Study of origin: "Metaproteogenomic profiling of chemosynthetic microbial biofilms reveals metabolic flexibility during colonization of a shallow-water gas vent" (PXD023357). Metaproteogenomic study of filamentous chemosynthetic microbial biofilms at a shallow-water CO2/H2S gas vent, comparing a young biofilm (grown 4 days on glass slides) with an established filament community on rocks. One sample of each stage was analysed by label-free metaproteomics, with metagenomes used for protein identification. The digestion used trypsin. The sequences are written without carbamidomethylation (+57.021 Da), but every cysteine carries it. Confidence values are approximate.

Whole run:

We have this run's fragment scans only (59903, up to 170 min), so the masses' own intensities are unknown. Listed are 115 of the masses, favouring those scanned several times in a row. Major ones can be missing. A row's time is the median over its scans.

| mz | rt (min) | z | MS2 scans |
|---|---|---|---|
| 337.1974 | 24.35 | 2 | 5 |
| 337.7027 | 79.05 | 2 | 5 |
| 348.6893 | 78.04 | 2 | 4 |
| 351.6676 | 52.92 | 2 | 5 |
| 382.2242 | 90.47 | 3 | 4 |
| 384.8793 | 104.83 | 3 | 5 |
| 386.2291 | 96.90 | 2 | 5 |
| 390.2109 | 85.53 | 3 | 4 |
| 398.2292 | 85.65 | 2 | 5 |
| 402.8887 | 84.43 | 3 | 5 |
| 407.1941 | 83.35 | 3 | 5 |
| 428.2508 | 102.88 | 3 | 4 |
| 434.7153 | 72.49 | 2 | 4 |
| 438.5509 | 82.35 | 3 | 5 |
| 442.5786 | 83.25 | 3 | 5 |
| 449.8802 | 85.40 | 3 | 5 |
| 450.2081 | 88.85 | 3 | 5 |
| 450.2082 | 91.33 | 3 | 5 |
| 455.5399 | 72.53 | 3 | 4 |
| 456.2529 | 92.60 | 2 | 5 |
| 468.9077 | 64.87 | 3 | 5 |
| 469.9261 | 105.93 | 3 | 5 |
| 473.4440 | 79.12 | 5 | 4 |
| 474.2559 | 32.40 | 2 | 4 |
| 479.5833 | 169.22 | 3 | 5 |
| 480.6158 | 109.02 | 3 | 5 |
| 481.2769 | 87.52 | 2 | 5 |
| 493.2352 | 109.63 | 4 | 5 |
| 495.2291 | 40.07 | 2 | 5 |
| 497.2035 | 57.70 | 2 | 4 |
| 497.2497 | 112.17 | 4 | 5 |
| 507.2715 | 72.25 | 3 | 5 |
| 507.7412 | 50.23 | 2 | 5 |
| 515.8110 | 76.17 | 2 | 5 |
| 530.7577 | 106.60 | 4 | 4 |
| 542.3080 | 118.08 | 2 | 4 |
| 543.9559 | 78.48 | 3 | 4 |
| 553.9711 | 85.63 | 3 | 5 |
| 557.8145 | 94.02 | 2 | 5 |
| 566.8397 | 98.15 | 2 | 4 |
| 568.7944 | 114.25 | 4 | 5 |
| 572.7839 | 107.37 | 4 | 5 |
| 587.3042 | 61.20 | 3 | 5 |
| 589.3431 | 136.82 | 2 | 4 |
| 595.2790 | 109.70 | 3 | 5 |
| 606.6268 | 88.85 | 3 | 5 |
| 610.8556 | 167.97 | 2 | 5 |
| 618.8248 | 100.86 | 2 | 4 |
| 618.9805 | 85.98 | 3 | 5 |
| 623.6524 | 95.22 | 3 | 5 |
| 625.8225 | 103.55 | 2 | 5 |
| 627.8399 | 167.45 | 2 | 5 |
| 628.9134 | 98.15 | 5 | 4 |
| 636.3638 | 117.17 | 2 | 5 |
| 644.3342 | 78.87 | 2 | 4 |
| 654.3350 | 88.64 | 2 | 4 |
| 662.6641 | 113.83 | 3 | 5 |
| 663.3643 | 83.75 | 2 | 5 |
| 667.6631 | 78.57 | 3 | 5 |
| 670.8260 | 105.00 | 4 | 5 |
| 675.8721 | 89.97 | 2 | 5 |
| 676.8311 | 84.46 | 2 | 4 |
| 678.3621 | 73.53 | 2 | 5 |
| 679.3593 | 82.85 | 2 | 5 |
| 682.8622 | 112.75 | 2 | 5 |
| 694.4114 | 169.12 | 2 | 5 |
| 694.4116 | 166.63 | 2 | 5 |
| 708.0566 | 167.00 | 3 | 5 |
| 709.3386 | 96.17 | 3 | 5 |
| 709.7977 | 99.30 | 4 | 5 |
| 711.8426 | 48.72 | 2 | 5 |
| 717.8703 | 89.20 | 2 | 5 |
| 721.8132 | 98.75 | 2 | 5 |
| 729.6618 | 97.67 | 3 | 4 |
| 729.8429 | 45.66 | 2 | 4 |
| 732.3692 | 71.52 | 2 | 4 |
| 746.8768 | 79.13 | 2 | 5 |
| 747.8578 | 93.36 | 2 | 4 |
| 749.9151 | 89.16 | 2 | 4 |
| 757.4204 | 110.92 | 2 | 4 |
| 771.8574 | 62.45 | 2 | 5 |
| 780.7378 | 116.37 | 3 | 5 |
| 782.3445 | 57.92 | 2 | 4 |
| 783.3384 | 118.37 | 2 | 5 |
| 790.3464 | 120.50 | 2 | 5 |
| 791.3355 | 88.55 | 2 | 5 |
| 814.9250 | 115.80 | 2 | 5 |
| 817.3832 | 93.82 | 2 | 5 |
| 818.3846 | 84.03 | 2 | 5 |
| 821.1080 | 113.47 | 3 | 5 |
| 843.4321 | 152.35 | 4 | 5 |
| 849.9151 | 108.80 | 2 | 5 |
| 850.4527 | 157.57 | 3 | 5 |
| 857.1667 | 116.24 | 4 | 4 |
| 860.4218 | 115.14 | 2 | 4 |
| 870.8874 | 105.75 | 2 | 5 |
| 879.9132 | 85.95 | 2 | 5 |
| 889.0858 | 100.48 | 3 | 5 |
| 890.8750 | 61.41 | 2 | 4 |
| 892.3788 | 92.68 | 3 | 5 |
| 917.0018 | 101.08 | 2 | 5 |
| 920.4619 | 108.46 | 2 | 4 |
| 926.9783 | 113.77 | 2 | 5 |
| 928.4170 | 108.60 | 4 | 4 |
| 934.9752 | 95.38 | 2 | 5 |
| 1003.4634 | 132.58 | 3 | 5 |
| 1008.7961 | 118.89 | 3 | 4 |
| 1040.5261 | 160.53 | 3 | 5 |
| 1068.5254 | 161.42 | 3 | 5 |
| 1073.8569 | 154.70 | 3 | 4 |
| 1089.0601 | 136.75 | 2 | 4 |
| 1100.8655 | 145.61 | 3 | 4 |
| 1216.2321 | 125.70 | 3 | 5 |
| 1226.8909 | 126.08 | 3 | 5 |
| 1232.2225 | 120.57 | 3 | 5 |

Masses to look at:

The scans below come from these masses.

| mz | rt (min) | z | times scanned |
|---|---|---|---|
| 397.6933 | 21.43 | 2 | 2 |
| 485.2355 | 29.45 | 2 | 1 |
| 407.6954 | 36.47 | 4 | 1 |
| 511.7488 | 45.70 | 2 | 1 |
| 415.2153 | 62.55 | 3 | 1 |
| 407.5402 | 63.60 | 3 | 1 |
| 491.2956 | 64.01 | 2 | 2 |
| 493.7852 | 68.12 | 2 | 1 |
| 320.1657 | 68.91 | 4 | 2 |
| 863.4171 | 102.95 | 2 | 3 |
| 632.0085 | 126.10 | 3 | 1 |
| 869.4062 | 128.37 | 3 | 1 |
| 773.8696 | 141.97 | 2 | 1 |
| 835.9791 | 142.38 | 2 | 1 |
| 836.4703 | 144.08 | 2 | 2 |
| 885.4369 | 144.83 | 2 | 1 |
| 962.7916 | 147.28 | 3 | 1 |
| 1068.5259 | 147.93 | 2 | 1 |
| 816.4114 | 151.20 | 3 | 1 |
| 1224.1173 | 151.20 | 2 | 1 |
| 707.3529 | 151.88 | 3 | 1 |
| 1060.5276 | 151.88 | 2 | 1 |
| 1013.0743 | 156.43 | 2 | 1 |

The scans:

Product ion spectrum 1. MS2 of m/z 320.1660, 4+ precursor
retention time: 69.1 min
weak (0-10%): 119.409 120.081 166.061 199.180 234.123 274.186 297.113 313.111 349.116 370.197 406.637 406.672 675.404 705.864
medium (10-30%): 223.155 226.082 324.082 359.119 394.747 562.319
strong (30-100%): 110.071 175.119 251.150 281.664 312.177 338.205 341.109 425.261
Fragment ions: 281.664 -> y_4++; 425.261 -> y_3; 341.109 -> b_3-H2O; 175.119 -> y_1; 251.150 -> internal-LH; 338.205 -> y_5++; 110.071 -> imm. H; 312.177 -> y_2; 562.319 -> y_4; 226.082 -> b_2-H2O; 359.119 -> b_3; 394.747 -> y_6++; 223.155 -> internal-LH-CO; 675.404 -> y_5
Peptide matches:
  ENDMLLHLHR: confident, 99%

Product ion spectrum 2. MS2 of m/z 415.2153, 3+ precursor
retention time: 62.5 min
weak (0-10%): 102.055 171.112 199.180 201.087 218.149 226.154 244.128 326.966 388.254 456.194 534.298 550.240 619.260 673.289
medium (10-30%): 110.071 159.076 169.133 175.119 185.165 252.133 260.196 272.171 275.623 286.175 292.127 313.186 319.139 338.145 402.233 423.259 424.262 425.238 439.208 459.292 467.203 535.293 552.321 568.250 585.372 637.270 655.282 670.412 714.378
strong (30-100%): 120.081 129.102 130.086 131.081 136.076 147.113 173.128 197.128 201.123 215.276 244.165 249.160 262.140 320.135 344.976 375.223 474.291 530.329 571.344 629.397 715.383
Fragment ions: 147.113 -> y_1; 375.223 -> y_3; 129.102 -> y_1-H2O; 262.140 -> y_2; 130.086 -> y_1-NH3; 474.291 -> y_4; 120.081 -> imm. F; 571.344 -> y_5; 320.135 -> b_3-H2O; 110.071 -> imm. H; 286.175 -> y_5++; 655.282 -> b_6-H2O; 338.145 -> b_3; 467.203 -> b_4-H2O; 568.250 -> b_5-H2O; 425.238 -> internal-PVLD; 673.289 -> b_6; 201.087 -> b_2; 102.055 -> a_1; 244.128 -> y_2-H2O
Peptide matches:
  EAHFTSPVLDK: confident, 99%

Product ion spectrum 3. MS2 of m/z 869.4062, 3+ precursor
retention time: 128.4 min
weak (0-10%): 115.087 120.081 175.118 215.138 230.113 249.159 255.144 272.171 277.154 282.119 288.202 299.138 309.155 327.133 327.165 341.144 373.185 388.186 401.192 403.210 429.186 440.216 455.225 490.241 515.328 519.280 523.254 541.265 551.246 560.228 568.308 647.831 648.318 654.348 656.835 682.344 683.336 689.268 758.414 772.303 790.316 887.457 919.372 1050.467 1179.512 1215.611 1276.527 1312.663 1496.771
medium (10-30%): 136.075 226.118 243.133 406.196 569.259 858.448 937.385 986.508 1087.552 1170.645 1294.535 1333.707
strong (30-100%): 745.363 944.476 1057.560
Fragment ions: 745.363 -> y_7; 858.448 -> y_8; 1294.535 -> b_11; 1087.552 -> y_10; 226.118 -> internal-PQ; 937.385 -> b_8; 243.133 -> internal-IE; 986.508 -> y_9; 215.138 -> internal-IE-CO; 373.185 -> y_7++; 919.372 -> b_8-H2O; 1050.467 -> b_9; 309.155 -> internal-PQT-H2O; 1179.512 -> b_10; 790.316 -> b_7; 689.268 -> b_6; 230.113 -> internal-QT; 429.186 -> b_4; 282.119 -> b_3; 656.835 -> y_12++; 455.225 -> internal-PQTQ; 272.171 -> y_2; 560.228 -> b_5; 1312.663 -> y_12; 175.118 -> y_1; 327.165 -> internal-PQT; 772.303 -> b_7-H2O; 120.081 -> imm. F; 490.241 -> y_4; 341.144 -> internal-DPQ; 568.308 -> internal-PQTQL; 647.831 -> y_12-H2O++; 1215.611 -> y_11; 401.192 -> a_4; 403.210 -> y_3; 255.144 -> y_2-NH3; 1276.527 -> b_11-H2O
Peptide matches:
  SGHFMETFIEDPQTQLPGTSMPR: confident, 99%

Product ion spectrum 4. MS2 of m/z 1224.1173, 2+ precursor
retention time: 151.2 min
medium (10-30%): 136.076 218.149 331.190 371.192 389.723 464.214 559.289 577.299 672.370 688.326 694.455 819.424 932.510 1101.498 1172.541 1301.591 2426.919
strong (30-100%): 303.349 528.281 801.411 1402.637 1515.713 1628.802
Fragment ions: 1402.637 -> y_12; 1515.713 -> y_13; 801.411 -> b_8-H2O; 528.281 -> y_4; 1628.802 -> y_14; 1172.541 -> y_10; 1301.591 -> y_11; 819.424 -> b_8; 688.326 -> b_7-H2O; 932.510 -> b_9; 1101.498 -> y_9; 218.149 -> y_2; 371.192 -> b_4; 136.076 -> imm. Y
Peptide matches:
  LEGAYATLLITEADEESIYFAK: fairly confident, 90%

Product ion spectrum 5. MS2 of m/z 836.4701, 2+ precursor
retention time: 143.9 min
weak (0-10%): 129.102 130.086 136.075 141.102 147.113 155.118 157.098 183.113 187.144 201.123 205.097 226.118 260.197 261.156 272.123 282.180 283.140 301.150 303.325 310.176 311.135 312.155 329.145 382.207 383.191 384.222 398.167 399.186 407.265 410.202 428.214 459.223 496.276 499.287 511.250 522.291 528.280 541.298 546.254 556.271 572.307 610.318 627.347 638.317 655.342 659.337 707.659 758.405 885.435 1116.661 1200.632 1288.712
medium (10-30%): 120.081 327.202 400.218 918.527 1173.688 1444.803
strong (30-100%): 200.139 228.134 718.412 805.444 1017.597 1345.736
Fragment ions: 200.139 -> a_2; 228.134 -> b_2; 805.444 -> y_7; 1017.597 -> y_9; 718.412 -> y_6; 1345.736 -> y_13; 918.527 -> y_8; 327.202 -> b_3; 1444.803 -> y_14; 1173.688 -> y_11; 120.081 -> imm. F; 1288.712 -> y_12; 407.265 -> y_3; 329.145 -> internal-VGN(deam)G; 183.113 -> internal-LS-H2O; 522.291 -> y_4; 459.223 -> internal-PVDF; 1116.661 -> y_10; 129.102 -> y_1-H2O; 147.113 -> y_1; 312.155 -> internal-PVD; 556.271 -> b_6; 384.222 -> b_4; 399.186 -> internal-SPVD; 272.123 -> internal-VGN(deam); 157.098 -> internal-VG; 627.347 -> a_7; 572.307 -> internal-PVDFI; 201.123 -> internal-LS; 260.197 -> y_2; 655.342 -> b_7; 130.086 -> y_1-NH3; 638.317 -> b_7-NH3; 310.176 -> b_3-NH3; 528.280 -> a_6
Peptide matches:
  NIVGN(deam)GVVLSPVDFIK: confident, 99%

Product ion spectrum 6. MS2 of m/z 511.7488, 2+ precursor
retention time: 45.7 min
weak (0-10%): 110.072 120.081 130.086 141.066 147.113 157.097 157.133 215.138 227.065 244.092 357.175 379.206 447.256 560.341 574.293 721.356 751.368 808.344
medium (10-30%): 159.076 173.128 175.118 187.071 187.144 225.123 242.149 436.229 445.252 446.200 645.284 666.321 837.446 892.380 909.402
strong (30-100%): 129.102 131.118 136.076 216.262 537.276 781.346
Fragment ions: 781.346 -> y_7; 537.276 -> y_5; 175.118 -> y_1; 436.229 -> y_4; 159.076 -> internal-TG; 666.321 -> y_6; 909.402 -> y_8; 446.200 -> y_8-H2O++; 892.380 -> y_8-NH3; 225.123 -> b_2-NH3; 242.149 -> b_2; 141.066 -> internal-TG-H2O; 379.206 -> y_3; 357.175 -> b_3; 244.092 -> internal-QD; 120.081 -> imm. F
Peptide matches:
  LQDETGGFR: confident, 99%

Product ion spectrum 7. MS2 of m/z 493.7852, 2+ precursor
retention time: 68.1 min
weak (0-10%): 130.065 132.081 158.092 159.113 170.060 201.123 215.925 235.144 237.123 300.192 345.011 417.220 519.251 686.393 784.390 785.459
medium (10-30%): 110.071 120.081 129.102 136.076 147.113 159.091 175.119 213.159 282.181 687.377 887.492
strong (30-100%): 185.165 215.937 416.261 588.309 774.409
Fragment ions: 774.409 -> y_8; 185.165 -> a_2; 588.309 -> y_6; 416.261 -> y_4; 213.159 -> b_2; 687.377 -> y_7; 175.119 -> y_1; 282.181 -> b_3-H2O; 887.492 -> y_9; 300.192 -> b_3; 201.123 -> internal-IS; 158.092 -> y_1-NH3
Peptide matches:
  VISVGDGIAR: leaning, 75%
  VLSVGDGIAR: doubtful, 25%

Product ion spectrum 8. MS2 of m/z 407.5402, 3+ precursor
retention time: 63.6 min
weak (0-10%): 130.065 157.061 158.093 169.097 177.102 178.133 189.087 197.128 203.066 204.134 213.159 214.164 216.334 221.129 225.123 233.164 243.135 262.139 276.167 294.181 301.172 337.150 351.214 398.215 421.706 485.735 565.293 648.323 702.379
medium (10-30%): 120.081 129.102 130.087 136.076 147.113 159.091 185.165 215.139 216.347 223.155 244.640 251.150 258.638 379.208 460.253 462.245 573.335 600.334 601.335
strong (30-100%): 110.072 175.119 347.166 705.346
Fragment ions: 110.072 -> imm. H; 705.346 -> y_5; 175.119 -> y_1; 223.155 -> a_2; 159.091 -> imm. W; 462.245 -> y_3; 258.638 -> b_5++; 379.208 -> b_4; 251.150 -> b_2; 421.706 -> y_6++; 648.323 -> y_4; 485.735 -> y_8++; 351.214 -> a_4; 158.093 -> y_1-NH3; 276.167 -> y_2
Peptide matches:
  HIGAHGWWTR: confident, 99%

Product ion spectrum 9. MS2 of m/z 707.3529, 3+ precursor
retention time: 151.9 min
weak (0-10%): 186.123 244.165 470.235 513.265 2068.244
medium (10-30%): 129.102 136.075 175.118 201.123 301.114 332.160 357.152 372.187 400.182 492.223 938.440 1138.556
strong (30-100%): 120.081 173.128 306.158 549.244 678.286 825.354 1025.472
Fragment ions: 825.354 -> y_7; 549.244 -> y_5; 1025.472 -> y_9; 120.081 -> imm. F; 678.286 -> y_6; 306.158 -> y_2; 173.128 -> internal-LS-CO; 372.187 -> a_4; 175.118 -> y_1; 400.182 -> b_4; 201.123 -> internal-LS; 1138.556 -> y_10; 301.114 -> b_3; 492.223 -> y_4; 938.440 -> y_8; 357.152 -> internal-QNN; 470.235 -> internal-IQNN; 513.265 -> b_5
Peptide matches:
  ADNVIQNNLLSIFEGGEMR: confident, 99%

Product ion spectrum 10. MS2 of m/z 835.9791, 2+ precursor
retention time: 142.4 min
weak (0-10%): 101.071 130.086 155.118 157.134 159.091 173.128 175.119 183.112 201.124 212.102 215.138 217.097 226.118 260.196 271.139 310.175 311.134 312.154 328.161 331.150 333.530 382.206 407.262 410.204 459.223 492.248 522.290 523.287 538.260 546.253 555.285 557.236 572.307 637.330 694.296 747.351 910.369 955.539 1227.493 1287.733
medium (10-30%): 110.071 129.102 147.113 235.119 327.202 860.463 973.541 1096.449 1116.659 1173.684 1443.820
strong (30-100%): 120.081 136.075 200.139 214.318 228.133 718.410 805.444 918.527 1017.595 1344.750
Against scan 5, the neutral mass is about 0.98 Da lighter. Recurring here: scan 5's y_3, y_4, y_6, y_7, y_8, y_9, y_10 and y_11. Moved by the same mass: scan 5's b_6 to 555.285, y_12 to 1287.733, y_13 to 1344.750, y_14 to 1443.820.
Fragment ions: 200.139 -> a_2; 228.133 -> b_2; 1017.595 -> y_9; 120.081 -> imm. F; 918.527 -> y_8; 718.410 -> y_6; 1344.750 -> y_13; 805.444 -> y_7; 327.202 -> b_3; 129.102 -> y_1-H2O; 147.113 -> y_1; 1116.659 -> y_10; 1173.684 -> y_11; 1443.820 -> y_14; 538.260 -> b_6-NH3; 522.290 -> y_4; 130.086 -> y_1-NH3; 328.161 -> internal-VGNG; 183.112 -> internal-LS-H2O; 260.196 -> y_2; 555.285 -> b_6; 637.330 -> b_7-NH3; 459.223 -> internal-PVDF; 1287.733 -> y_12; 572.307 -> internal-PVDFI; 407.262 -> y_3; 312.154 -> internal-PVD; 310.175 -> b_3-NH3; 201.124 -> internal-LS; 173.128 -> internal-LS-CO; 271.139 -> internal-VGN
Peptide matches:
  NIVGNGVVLSPVDFIK: confident, 99%

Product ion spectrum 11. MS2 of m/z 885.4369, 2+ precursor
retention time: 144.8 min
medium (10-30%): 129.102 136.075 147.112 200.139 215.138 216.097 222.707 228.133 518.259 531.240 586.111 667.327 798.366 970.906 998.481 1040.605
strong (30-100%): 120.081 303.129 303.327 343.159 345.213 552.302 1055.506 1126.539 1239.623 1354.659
Fragment ions: 1126.539 -> y_10; 1354.659 -> y_12; 1055.506 -> y_9; 303.129 -> b_3; 343.159 -> internal-NLD; 1239.623 -> y_11; 552.302 -> y_4; 667.327 -> y_5; 531.240 -> b_5; 998.481 -> y_8; 136.075 -> imm. Y; 147.112 -> y_1; 798.366 -> y_6; 200.139 -> internal-NL-CO; 216.097 -> internal-TN; 228.133 -> internal-NL; 129.102 -> y_1-H2O
Peptide matches:
  STNLDIAGSIMDYIEK: confident, 99%

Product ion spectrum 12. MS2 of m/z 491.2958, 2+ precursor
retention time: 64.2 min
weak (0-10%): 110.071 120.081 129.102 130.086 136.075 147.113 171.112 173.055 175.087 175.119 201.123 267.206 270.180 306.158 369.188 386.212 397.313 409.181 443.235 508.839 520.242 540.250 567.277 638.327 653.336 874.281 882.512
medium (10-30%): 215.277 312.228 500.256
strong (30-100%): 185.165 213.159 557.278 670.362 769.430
Fragment ions: 557.278 -> y_6; 213.159 -> b_2; 670.362 -> y_7; 185.165 -> a_2; 769.430 -> y_8; 312.228 -> b_3; 500.256 -> y_5; 175.119 -> y_1; 540.250 -> y_6-NH3; 882.512 -> y_9; 653.336 -> y_7-NH3; 369.188 -> y_3-NH3; 443.235 -> y_4; 270.180 -> internal-VIG; 386.212 -> y_3; 171.112 -> internal-IG
Peptide matches:
  VLVIGGGPNR: confident, 99%

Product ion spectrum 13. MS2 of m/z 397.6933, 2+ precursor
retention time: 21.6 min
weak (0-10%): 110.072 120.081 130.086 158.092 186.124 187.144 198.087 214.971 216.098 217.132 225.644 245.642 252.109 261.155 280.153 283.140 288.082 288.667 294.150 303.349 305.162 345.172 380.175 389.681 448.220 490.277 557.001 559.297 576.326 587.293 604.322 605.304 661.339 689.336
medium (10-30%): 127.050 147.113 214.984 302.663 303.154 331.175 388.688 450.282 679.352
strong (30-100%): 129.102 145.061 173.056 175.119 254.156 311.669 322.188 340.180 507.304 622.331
Fragment ions: 507.304 -> y_4; 254.156 -> y_4++; 322.188 -> y_2; 311.669 -> y_5++; 340.180 -> y_6++; 622.331 -> y_5; 145.061 -> a_2; 175.119 -> y_1; 173.056 -> b_2; 450.282 -> y_3; 388.688 -> parent-H2O++; 679.352 -> y_6; 303.154 -> y_5-NH3++; 490.277 -> y_4-NH3; 186.124 -> internal-GK; 605.304 -> y_5-NH3; 288.082 -> b_3; 120.081 -> imm. F; 158.092 -> y_1-NH3; 245.642 -> y_4-NH3++; 305.162 -> y_2-NH3; 448.220 -> internal-N(deam)GKF
Peptide matches:
  DGN(deam)GKFR: confident, 99%

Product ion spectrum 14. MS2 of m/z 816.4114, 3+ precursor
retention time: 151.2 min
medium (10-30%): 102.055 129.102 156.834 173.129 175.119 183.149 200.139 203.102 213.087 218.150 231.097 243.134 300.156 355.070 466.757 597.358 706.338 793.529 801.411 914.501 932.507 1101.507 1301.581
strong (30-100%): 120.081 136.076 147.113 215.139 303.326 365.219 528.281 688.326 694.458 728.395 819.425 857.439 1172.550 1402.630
The same neutral mass as scan 4, in a different charge state and at about the same time. Recurring here: scan 4's b_8, b_9, y_2, y_4, y_9, y_10, y_11 and y_12.
Fragment ions: 528.281 -> y_4; 215.139 -> a_2; 728.395 -> y_6; 1172.550 -> y_10; 819.425 -> b_8; 365.219 -> y_3; 136.076 -> imm. Y; 857.439 -> y_7; 688.326 -> b_7-H2O; 120.081 -> imm. F; 1402.630 -> y_12; 147.113 -> y_1; 218.150 -> y_2; 914.501 -> b_9-H2O; 243.134 -> b_2; 801.411 -> b_8-H2O; 1301.581 -> y_11; 932.507 -> b_9; 102.055 -> imm. E; 706.338 -> b_7; 1101.507 -> y_9; 231.097 -> internal-TE; 129.102 -> y_1-H2O; 200.139 -> y_2-H2O; 300.156 -> b_3; 203.102 -> internal-TE-CO; 213.087 -> internal-TE-H2O
Peptide matches:
  LEGAYATLLITEADEESIYFAK: confident, 99%

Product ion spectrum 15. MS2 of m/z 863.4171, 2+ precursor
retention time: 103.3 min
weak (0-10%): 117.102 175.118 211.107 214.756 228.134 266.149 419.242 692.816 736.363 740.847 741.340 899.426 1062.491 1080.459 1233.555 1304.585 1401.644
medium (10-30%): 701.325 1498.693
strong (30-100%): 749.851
Fragment ions: 749.851 -> y_13++; 1498.693 -> y_13; 701.325 -> y_12++; 1401.644 -> y_12; 228.134 -> b_2; 419.242 -> y_3; 899.426 -> y_7; 1304.585 -> y_11; 1233.555 -> y_10; 1062.491 -> y_8; 211.107 -> b_2-NH3; 741.340 -> y_13-NH3++; 736.363 -> y_6; 266.149 -> internal-PPA; 175.118 -> y_1; 740.847 -> y_13-H2O++; 692.816 -> y_12-NH3++
Peptide matches:
  VQPPAGNYYTTDMLR: confident, 99%

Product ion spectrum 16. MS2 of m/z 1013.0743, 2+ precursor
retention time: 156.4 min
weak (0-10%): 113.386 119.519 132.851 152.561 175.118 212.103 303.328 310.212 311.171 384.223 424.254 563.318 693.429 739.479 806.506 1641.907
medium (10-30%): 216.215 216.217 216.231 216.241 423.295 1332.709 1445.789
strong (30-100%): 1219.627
Fragment ions: 1219.627 -> y_11; 1332.709 -> y_12; 1445.789 -> y_13; 423.295 -> internal-PVLL; 311.171 -> internal-VNP; 384.223 -> b_4; 1641.907 -> y_15; 806.506 -> b_8; 563.318 -> b_6-NH3; 310.212 -> internal-PVL; 693.429 -> b_7; 424.254 -> internal-NPVL; 175.118 -> y_1; 212.103 -> internal-NP
Peptide matches:
  LGVNPVLLPAGEIFTSLER: fairly confident, 85%
  LGVNPVLLPAGELYTALER: doubtful, 5%

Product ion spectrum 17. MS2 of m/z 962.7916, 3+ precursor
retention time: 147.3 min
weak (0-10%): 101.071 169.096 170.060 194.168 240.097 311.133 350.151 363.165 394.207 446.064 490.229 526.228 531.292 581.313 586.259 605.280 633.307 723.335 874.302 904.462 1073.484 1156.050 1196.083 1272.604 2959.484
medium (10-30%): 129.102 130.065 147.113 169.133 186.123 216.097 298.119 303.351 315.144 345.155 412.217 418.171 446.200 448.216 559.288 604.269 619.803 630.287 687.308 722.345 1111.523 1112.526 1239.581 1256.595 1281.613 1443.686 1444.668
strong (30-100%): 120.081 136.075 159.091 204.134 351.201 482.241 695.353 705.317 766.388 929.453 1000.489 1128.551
Fragment ions: 136.075 -> imm. Y; 929.453 -> y_8; 351.201 -> y_3; 159.091 -> imm. W; 482.241 -> y_4; 1000.489 -> y_9; 204.134 -> y_2; 766.388 -> y_7; 705.317 -> b_8-H2O; 695.353 -> y_6; 1128.551 -> y_10; 120.081 -> imm. F; 604.269 -> b_7-H2O; 1444.668 -> b_14; 412.217 -> internal-PVSQ; 1256.595 -> y_11; 315.144 -> internal-WQ; 1239.581 -> y_11-NH3; 129.102 -> y_1-H2O; 559.288 -> internal-PVSQF; 147.113 -> y_1; 1443.686 -> parent++; 186.123 -> y_2-H2O; 1112.526 -> y_10-NH3 iso1; 418.171 -> b_5-H2O; 1111.523 -> y_10-NH3; 216.097 -> internal-SQ; 448.216 -> internal-YANV; 345.155 -> internal-SQF-H2O; 722.345 -> internal-PVSQFY; 1281.613 -> b_13; 581.313 -> y_5; 350.151 -> internal-YW; 101.071 -> imm. Q; 363.165 -> internal-SQF; 526.228 -> internal-SQFY; 723.335 -> b_8
Peptide matches:
  GGYGTSVTPVSQFYWQQAYANVMFGK: confident, 99%

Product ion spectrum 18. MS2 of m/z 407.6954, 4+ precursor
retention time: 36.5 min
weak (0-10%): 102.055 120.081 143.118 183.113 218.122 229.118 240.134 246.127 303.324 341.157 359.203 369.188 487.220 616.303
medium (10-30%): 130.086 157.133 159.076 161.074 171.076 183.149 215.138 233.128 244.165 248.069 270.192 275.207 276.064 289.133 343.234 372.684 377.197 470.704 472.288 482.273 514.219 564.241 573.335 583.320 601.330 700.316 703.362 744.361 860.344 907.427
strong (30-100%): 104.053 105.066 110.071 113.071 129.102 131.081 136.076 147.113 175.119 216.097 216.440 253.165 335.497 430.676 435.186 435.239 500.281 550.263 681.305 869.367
Fragment ions: 129.102 -> y_1-H2O; 681.305 -> y_5; 435.186 -> y_7++; 550.263 -> y_4; 147.113 -> y_1; 869.367 -> y_7; 104.053 -> imm. M; 435.239 -> y_3; 130.086 -> y_1-NH3; 470.704 -> y_8++; 275.207 -> y_2; 157.133 -> a_2; 218.122 -> y_3++; 341.157 -> y_5++
Peptide matches:
  ALRDATGAGMMDCKK with an M+3 precursor: fairly confident, 90%

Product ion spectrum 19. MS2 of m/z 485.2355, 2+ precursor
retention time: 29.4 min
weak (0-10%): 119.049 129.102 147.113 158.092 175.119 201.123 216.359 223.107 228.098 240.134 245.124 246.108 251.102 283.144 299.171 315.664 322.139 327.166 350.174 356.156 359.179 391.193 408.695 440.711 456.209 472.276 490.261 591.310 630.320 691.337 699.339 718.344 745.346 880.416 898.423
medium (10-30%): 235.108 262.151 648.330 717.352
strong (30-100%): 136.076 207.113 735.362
Fragment ions: 735.362 -> y_7; 207.113 -> a_2; 136.076 -> imm. Y; 648.330 -> y_6; 262.151 -> y_2; 235.108 -> b_2; 717.352 -> y_7-H2O; 391.193 -> y_3; 490.261 -> y_4; 175.119 -> y_1; 591.310 -> y_5; 359.179 -> y_7-H2O++; 630.320 -> y_6-H2O; 251.102 -> internal-YS; 440.711 -> y_8-H2O++; 315.664 -> y_6-H2O++; 246.108 -> internal-SGT; 223.107 -> internal-YS-CO; 898.423 -> y_8; 158.092 -> y_1-NH3; 322.139 -> b_3; 245.124 -> y_2-NH3; 228.098 -> internal-SGT-H2O; 880.416 -> y_8-H2O; 201.123 -> internal-TV
Peptide matches:
  AYSGTVQ(deam)SR: confident, 99%

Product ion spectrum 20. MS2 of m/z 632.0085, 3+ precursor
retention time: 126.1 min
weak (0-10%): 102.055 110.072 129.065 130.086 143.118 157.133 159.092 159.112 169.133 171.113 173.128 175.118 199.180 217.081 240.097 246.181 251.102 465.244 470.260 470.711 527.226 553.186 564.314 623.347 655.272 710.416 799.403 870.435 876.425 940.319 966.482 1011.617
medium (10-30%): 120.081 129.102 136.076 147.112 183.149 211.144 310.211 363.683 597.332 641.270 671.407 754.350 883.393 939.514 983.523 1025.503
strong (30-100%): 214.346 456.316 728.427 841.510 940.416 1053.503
Fragment ions: 728.427 -> y_7; 940.416 -> b_8; 456.316 -> y_4; 841.510 -> y_8; 1053.503 -> b_9; 183.149 -> internal-PL-CO; 211.144 -> internal-PL; 754.350 -> b_6; 129.102 -> y_1-H2O; 147.112 -> y_1; 641.270 -> b_5; 1025.503 -> a_9; 883.393 -> b_7; 671.407 -> y_6; 310.211 -> internal-PLV; 246.181 -> y_2; 1011.617 -> y_10; 110.072 -> imm. H; 130.086 -> y_1-NH3; 710.416 -> y_7-H2O; 143.118 -> internal-GL-CO; 171.113 -> internal-GL; 527.226 -> b_4; 102.055 -> imm. E; 470.711 -> b_8++
Peptide matches:
  M(ox)IHENIEGLIGNTPLVK: confident, 99%

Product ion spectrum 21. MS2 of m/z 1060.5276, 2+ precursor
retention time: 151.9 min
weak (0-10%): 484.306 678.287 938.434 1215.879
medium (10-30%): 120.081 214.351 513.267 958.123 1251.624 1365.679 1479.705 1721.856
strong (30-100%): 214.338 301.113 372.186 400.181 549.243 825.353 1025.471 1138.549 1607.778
Same neutral mass as scan 9, in a different charge state and at about the same time. Shared peaks include that scan's b_4, b_5, y_5, y_6, y_7, y_8, y_9 and y_10.
Fragment ions: 1025.471 -> y_9; 400.181 -> b_4; 1138.549 -> y_10; 372.186 -> a_4; 1607.778 -> y_14; 301.113 -> b_3; 825.353 -> y_7; 549.243 -> y_5; 1479.705 -> y_13; 120.081 -> imm. F; 513.267 -> b_5; 1365.679 -> y_12; 1251.624 -> y_11; 678.287 -> y_6; 938.434 -> y_8
Peptide matches:
  ADNVIQNNLLSIFEGGEMR: confident, 99%

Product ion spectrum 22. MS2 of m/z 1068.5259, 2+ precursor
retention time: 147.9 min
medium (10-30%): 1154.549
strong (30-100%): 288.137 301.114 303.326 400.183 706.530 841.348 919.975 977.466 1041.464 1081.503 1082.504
Relative to scan 21, the neutral mass is about 16.00 Da heavier. Shared peaks include that scan's b_3 and b_4. Moved by the same mass: that scan's y_7 to 841.348, y_9 to 1041.464, y_10 to 1154.549.
Fragment ions: 1041.464 -> y_9; 400.183 -> b_4; 977.466 -> y_9-CH4SO; 841.348 -> y_7; 301.114 -> b_3; 1154.549 -> y_10
Peptide matches:
  ADNVIQNNLLSIFEGGEM(ox)R: fairly confident, 90%

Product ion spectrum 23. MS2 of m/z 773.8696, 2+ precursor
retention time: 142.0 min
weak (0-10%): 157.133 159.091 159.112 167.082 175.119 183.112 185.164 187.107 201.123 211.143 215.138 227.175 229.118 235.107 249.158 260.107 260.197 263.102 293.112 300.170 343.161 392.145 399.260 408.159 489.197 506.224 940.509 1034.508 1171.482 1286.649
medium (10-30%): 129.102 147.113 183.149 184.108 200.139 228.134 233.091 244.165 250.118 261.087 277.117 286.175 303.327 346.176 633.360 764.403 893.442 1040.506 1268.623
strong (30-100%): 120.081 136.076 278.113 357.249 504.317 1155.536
Fragment ions: 136.076 -> imm. Y; 278.113 -> b_2; 357.249 -> y_3; 120.081 -> imm. F; 1155.536 -> y_9; 504.317 -> y_4; 261.087 -> b_2-NH3; 129.102 -> y_1-H2O; 1040.506 -> y_8; 147.113 -> y_1; 1268.623 -> y_10; 764.403 -> y_6; 893.442 -> y_7; 250.118 -> a_2; 228.134 -> internal-NL; 183.149 -> internal-PL-CO; 200.139 -> internal-NL-CO; 633.360 -> y_5; 277.117 -> internal-FE; 1171.482 -> b_9-H2O; 211.143 -> internal-PL; 260.197 -> y_2; 489.197 -> b_4-NH3; 263.102 -> internal-DF; 235.107 -> internal-DF-CO; 343.161 -> internal-NLD; 408.159 -> internal-FEM; 506.224 -> b_4; 392.145 -> internal-DFE; 229.118 -> internal-LD; 201.123 -> internal-LD-CO
Peptide matches:
  YNLDFEMEFPLK with an M+1 precursor: confident, 99%

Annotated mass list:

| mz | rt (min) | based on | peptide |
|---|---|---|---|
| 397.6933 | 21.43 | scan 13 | DGN(deam)GKFR |
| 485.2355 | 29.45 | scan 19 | AYSGTVQ(deam)SR |
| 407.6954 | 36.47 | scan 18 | ALRDATGAGMMDCKK with an M+3 precursor |
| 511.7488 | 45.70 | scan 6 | LQDETGGFR |
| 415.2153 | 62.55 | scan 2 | EAHFTSPVLDK |
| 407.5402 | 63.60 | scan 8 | HIGAHGWWTR |
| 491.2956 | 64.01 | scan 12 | VLVIGGGPNR |
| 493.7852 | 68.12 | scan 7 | VISVGDGIAR (I or L uncertain) |
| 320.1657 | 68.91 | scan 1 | ENDMLLHLHR |
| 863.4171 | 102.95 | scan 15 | VQPPAGNYYTTDMLR |
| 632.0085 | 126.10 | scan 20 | M(ox)IHENIEGLIGNTPLVK |
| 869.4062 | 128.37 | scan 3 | SGHFMETFIEDPQTQLPGTSMPR |
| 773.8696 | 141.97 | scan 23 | YNLDFEMEFPLK with an M+1 precursor |
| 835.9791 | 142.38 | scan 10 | NIVGNGVVLSPVDFIK |
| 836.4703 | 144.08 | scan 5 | NIVGN(deam)GVVLSPVDFIK |
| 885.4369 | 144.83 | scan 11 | STNLDIAGSIMDYIEK |
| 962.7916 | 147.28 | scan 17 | GGYGTSVTPVSQFYWQQAYANVMFGK |
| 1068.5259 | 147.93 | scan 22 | ADNVIQNNLLSIFEGGEM(ox)R |
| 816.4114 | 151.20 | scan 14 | LEGAYATLLITEADEESIYFAK |
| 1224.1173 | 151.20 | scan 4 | LEGAYATLLITEADEESIYFAK |
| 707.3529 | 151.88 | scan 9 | ADNVIQNNLLSIFEGGEMR |
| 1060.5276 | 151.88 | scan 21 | ADNVIQNNLLSIFEGGEMR |
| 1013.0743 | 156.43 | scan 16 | LGVNPVLLPAGEIFTSLER |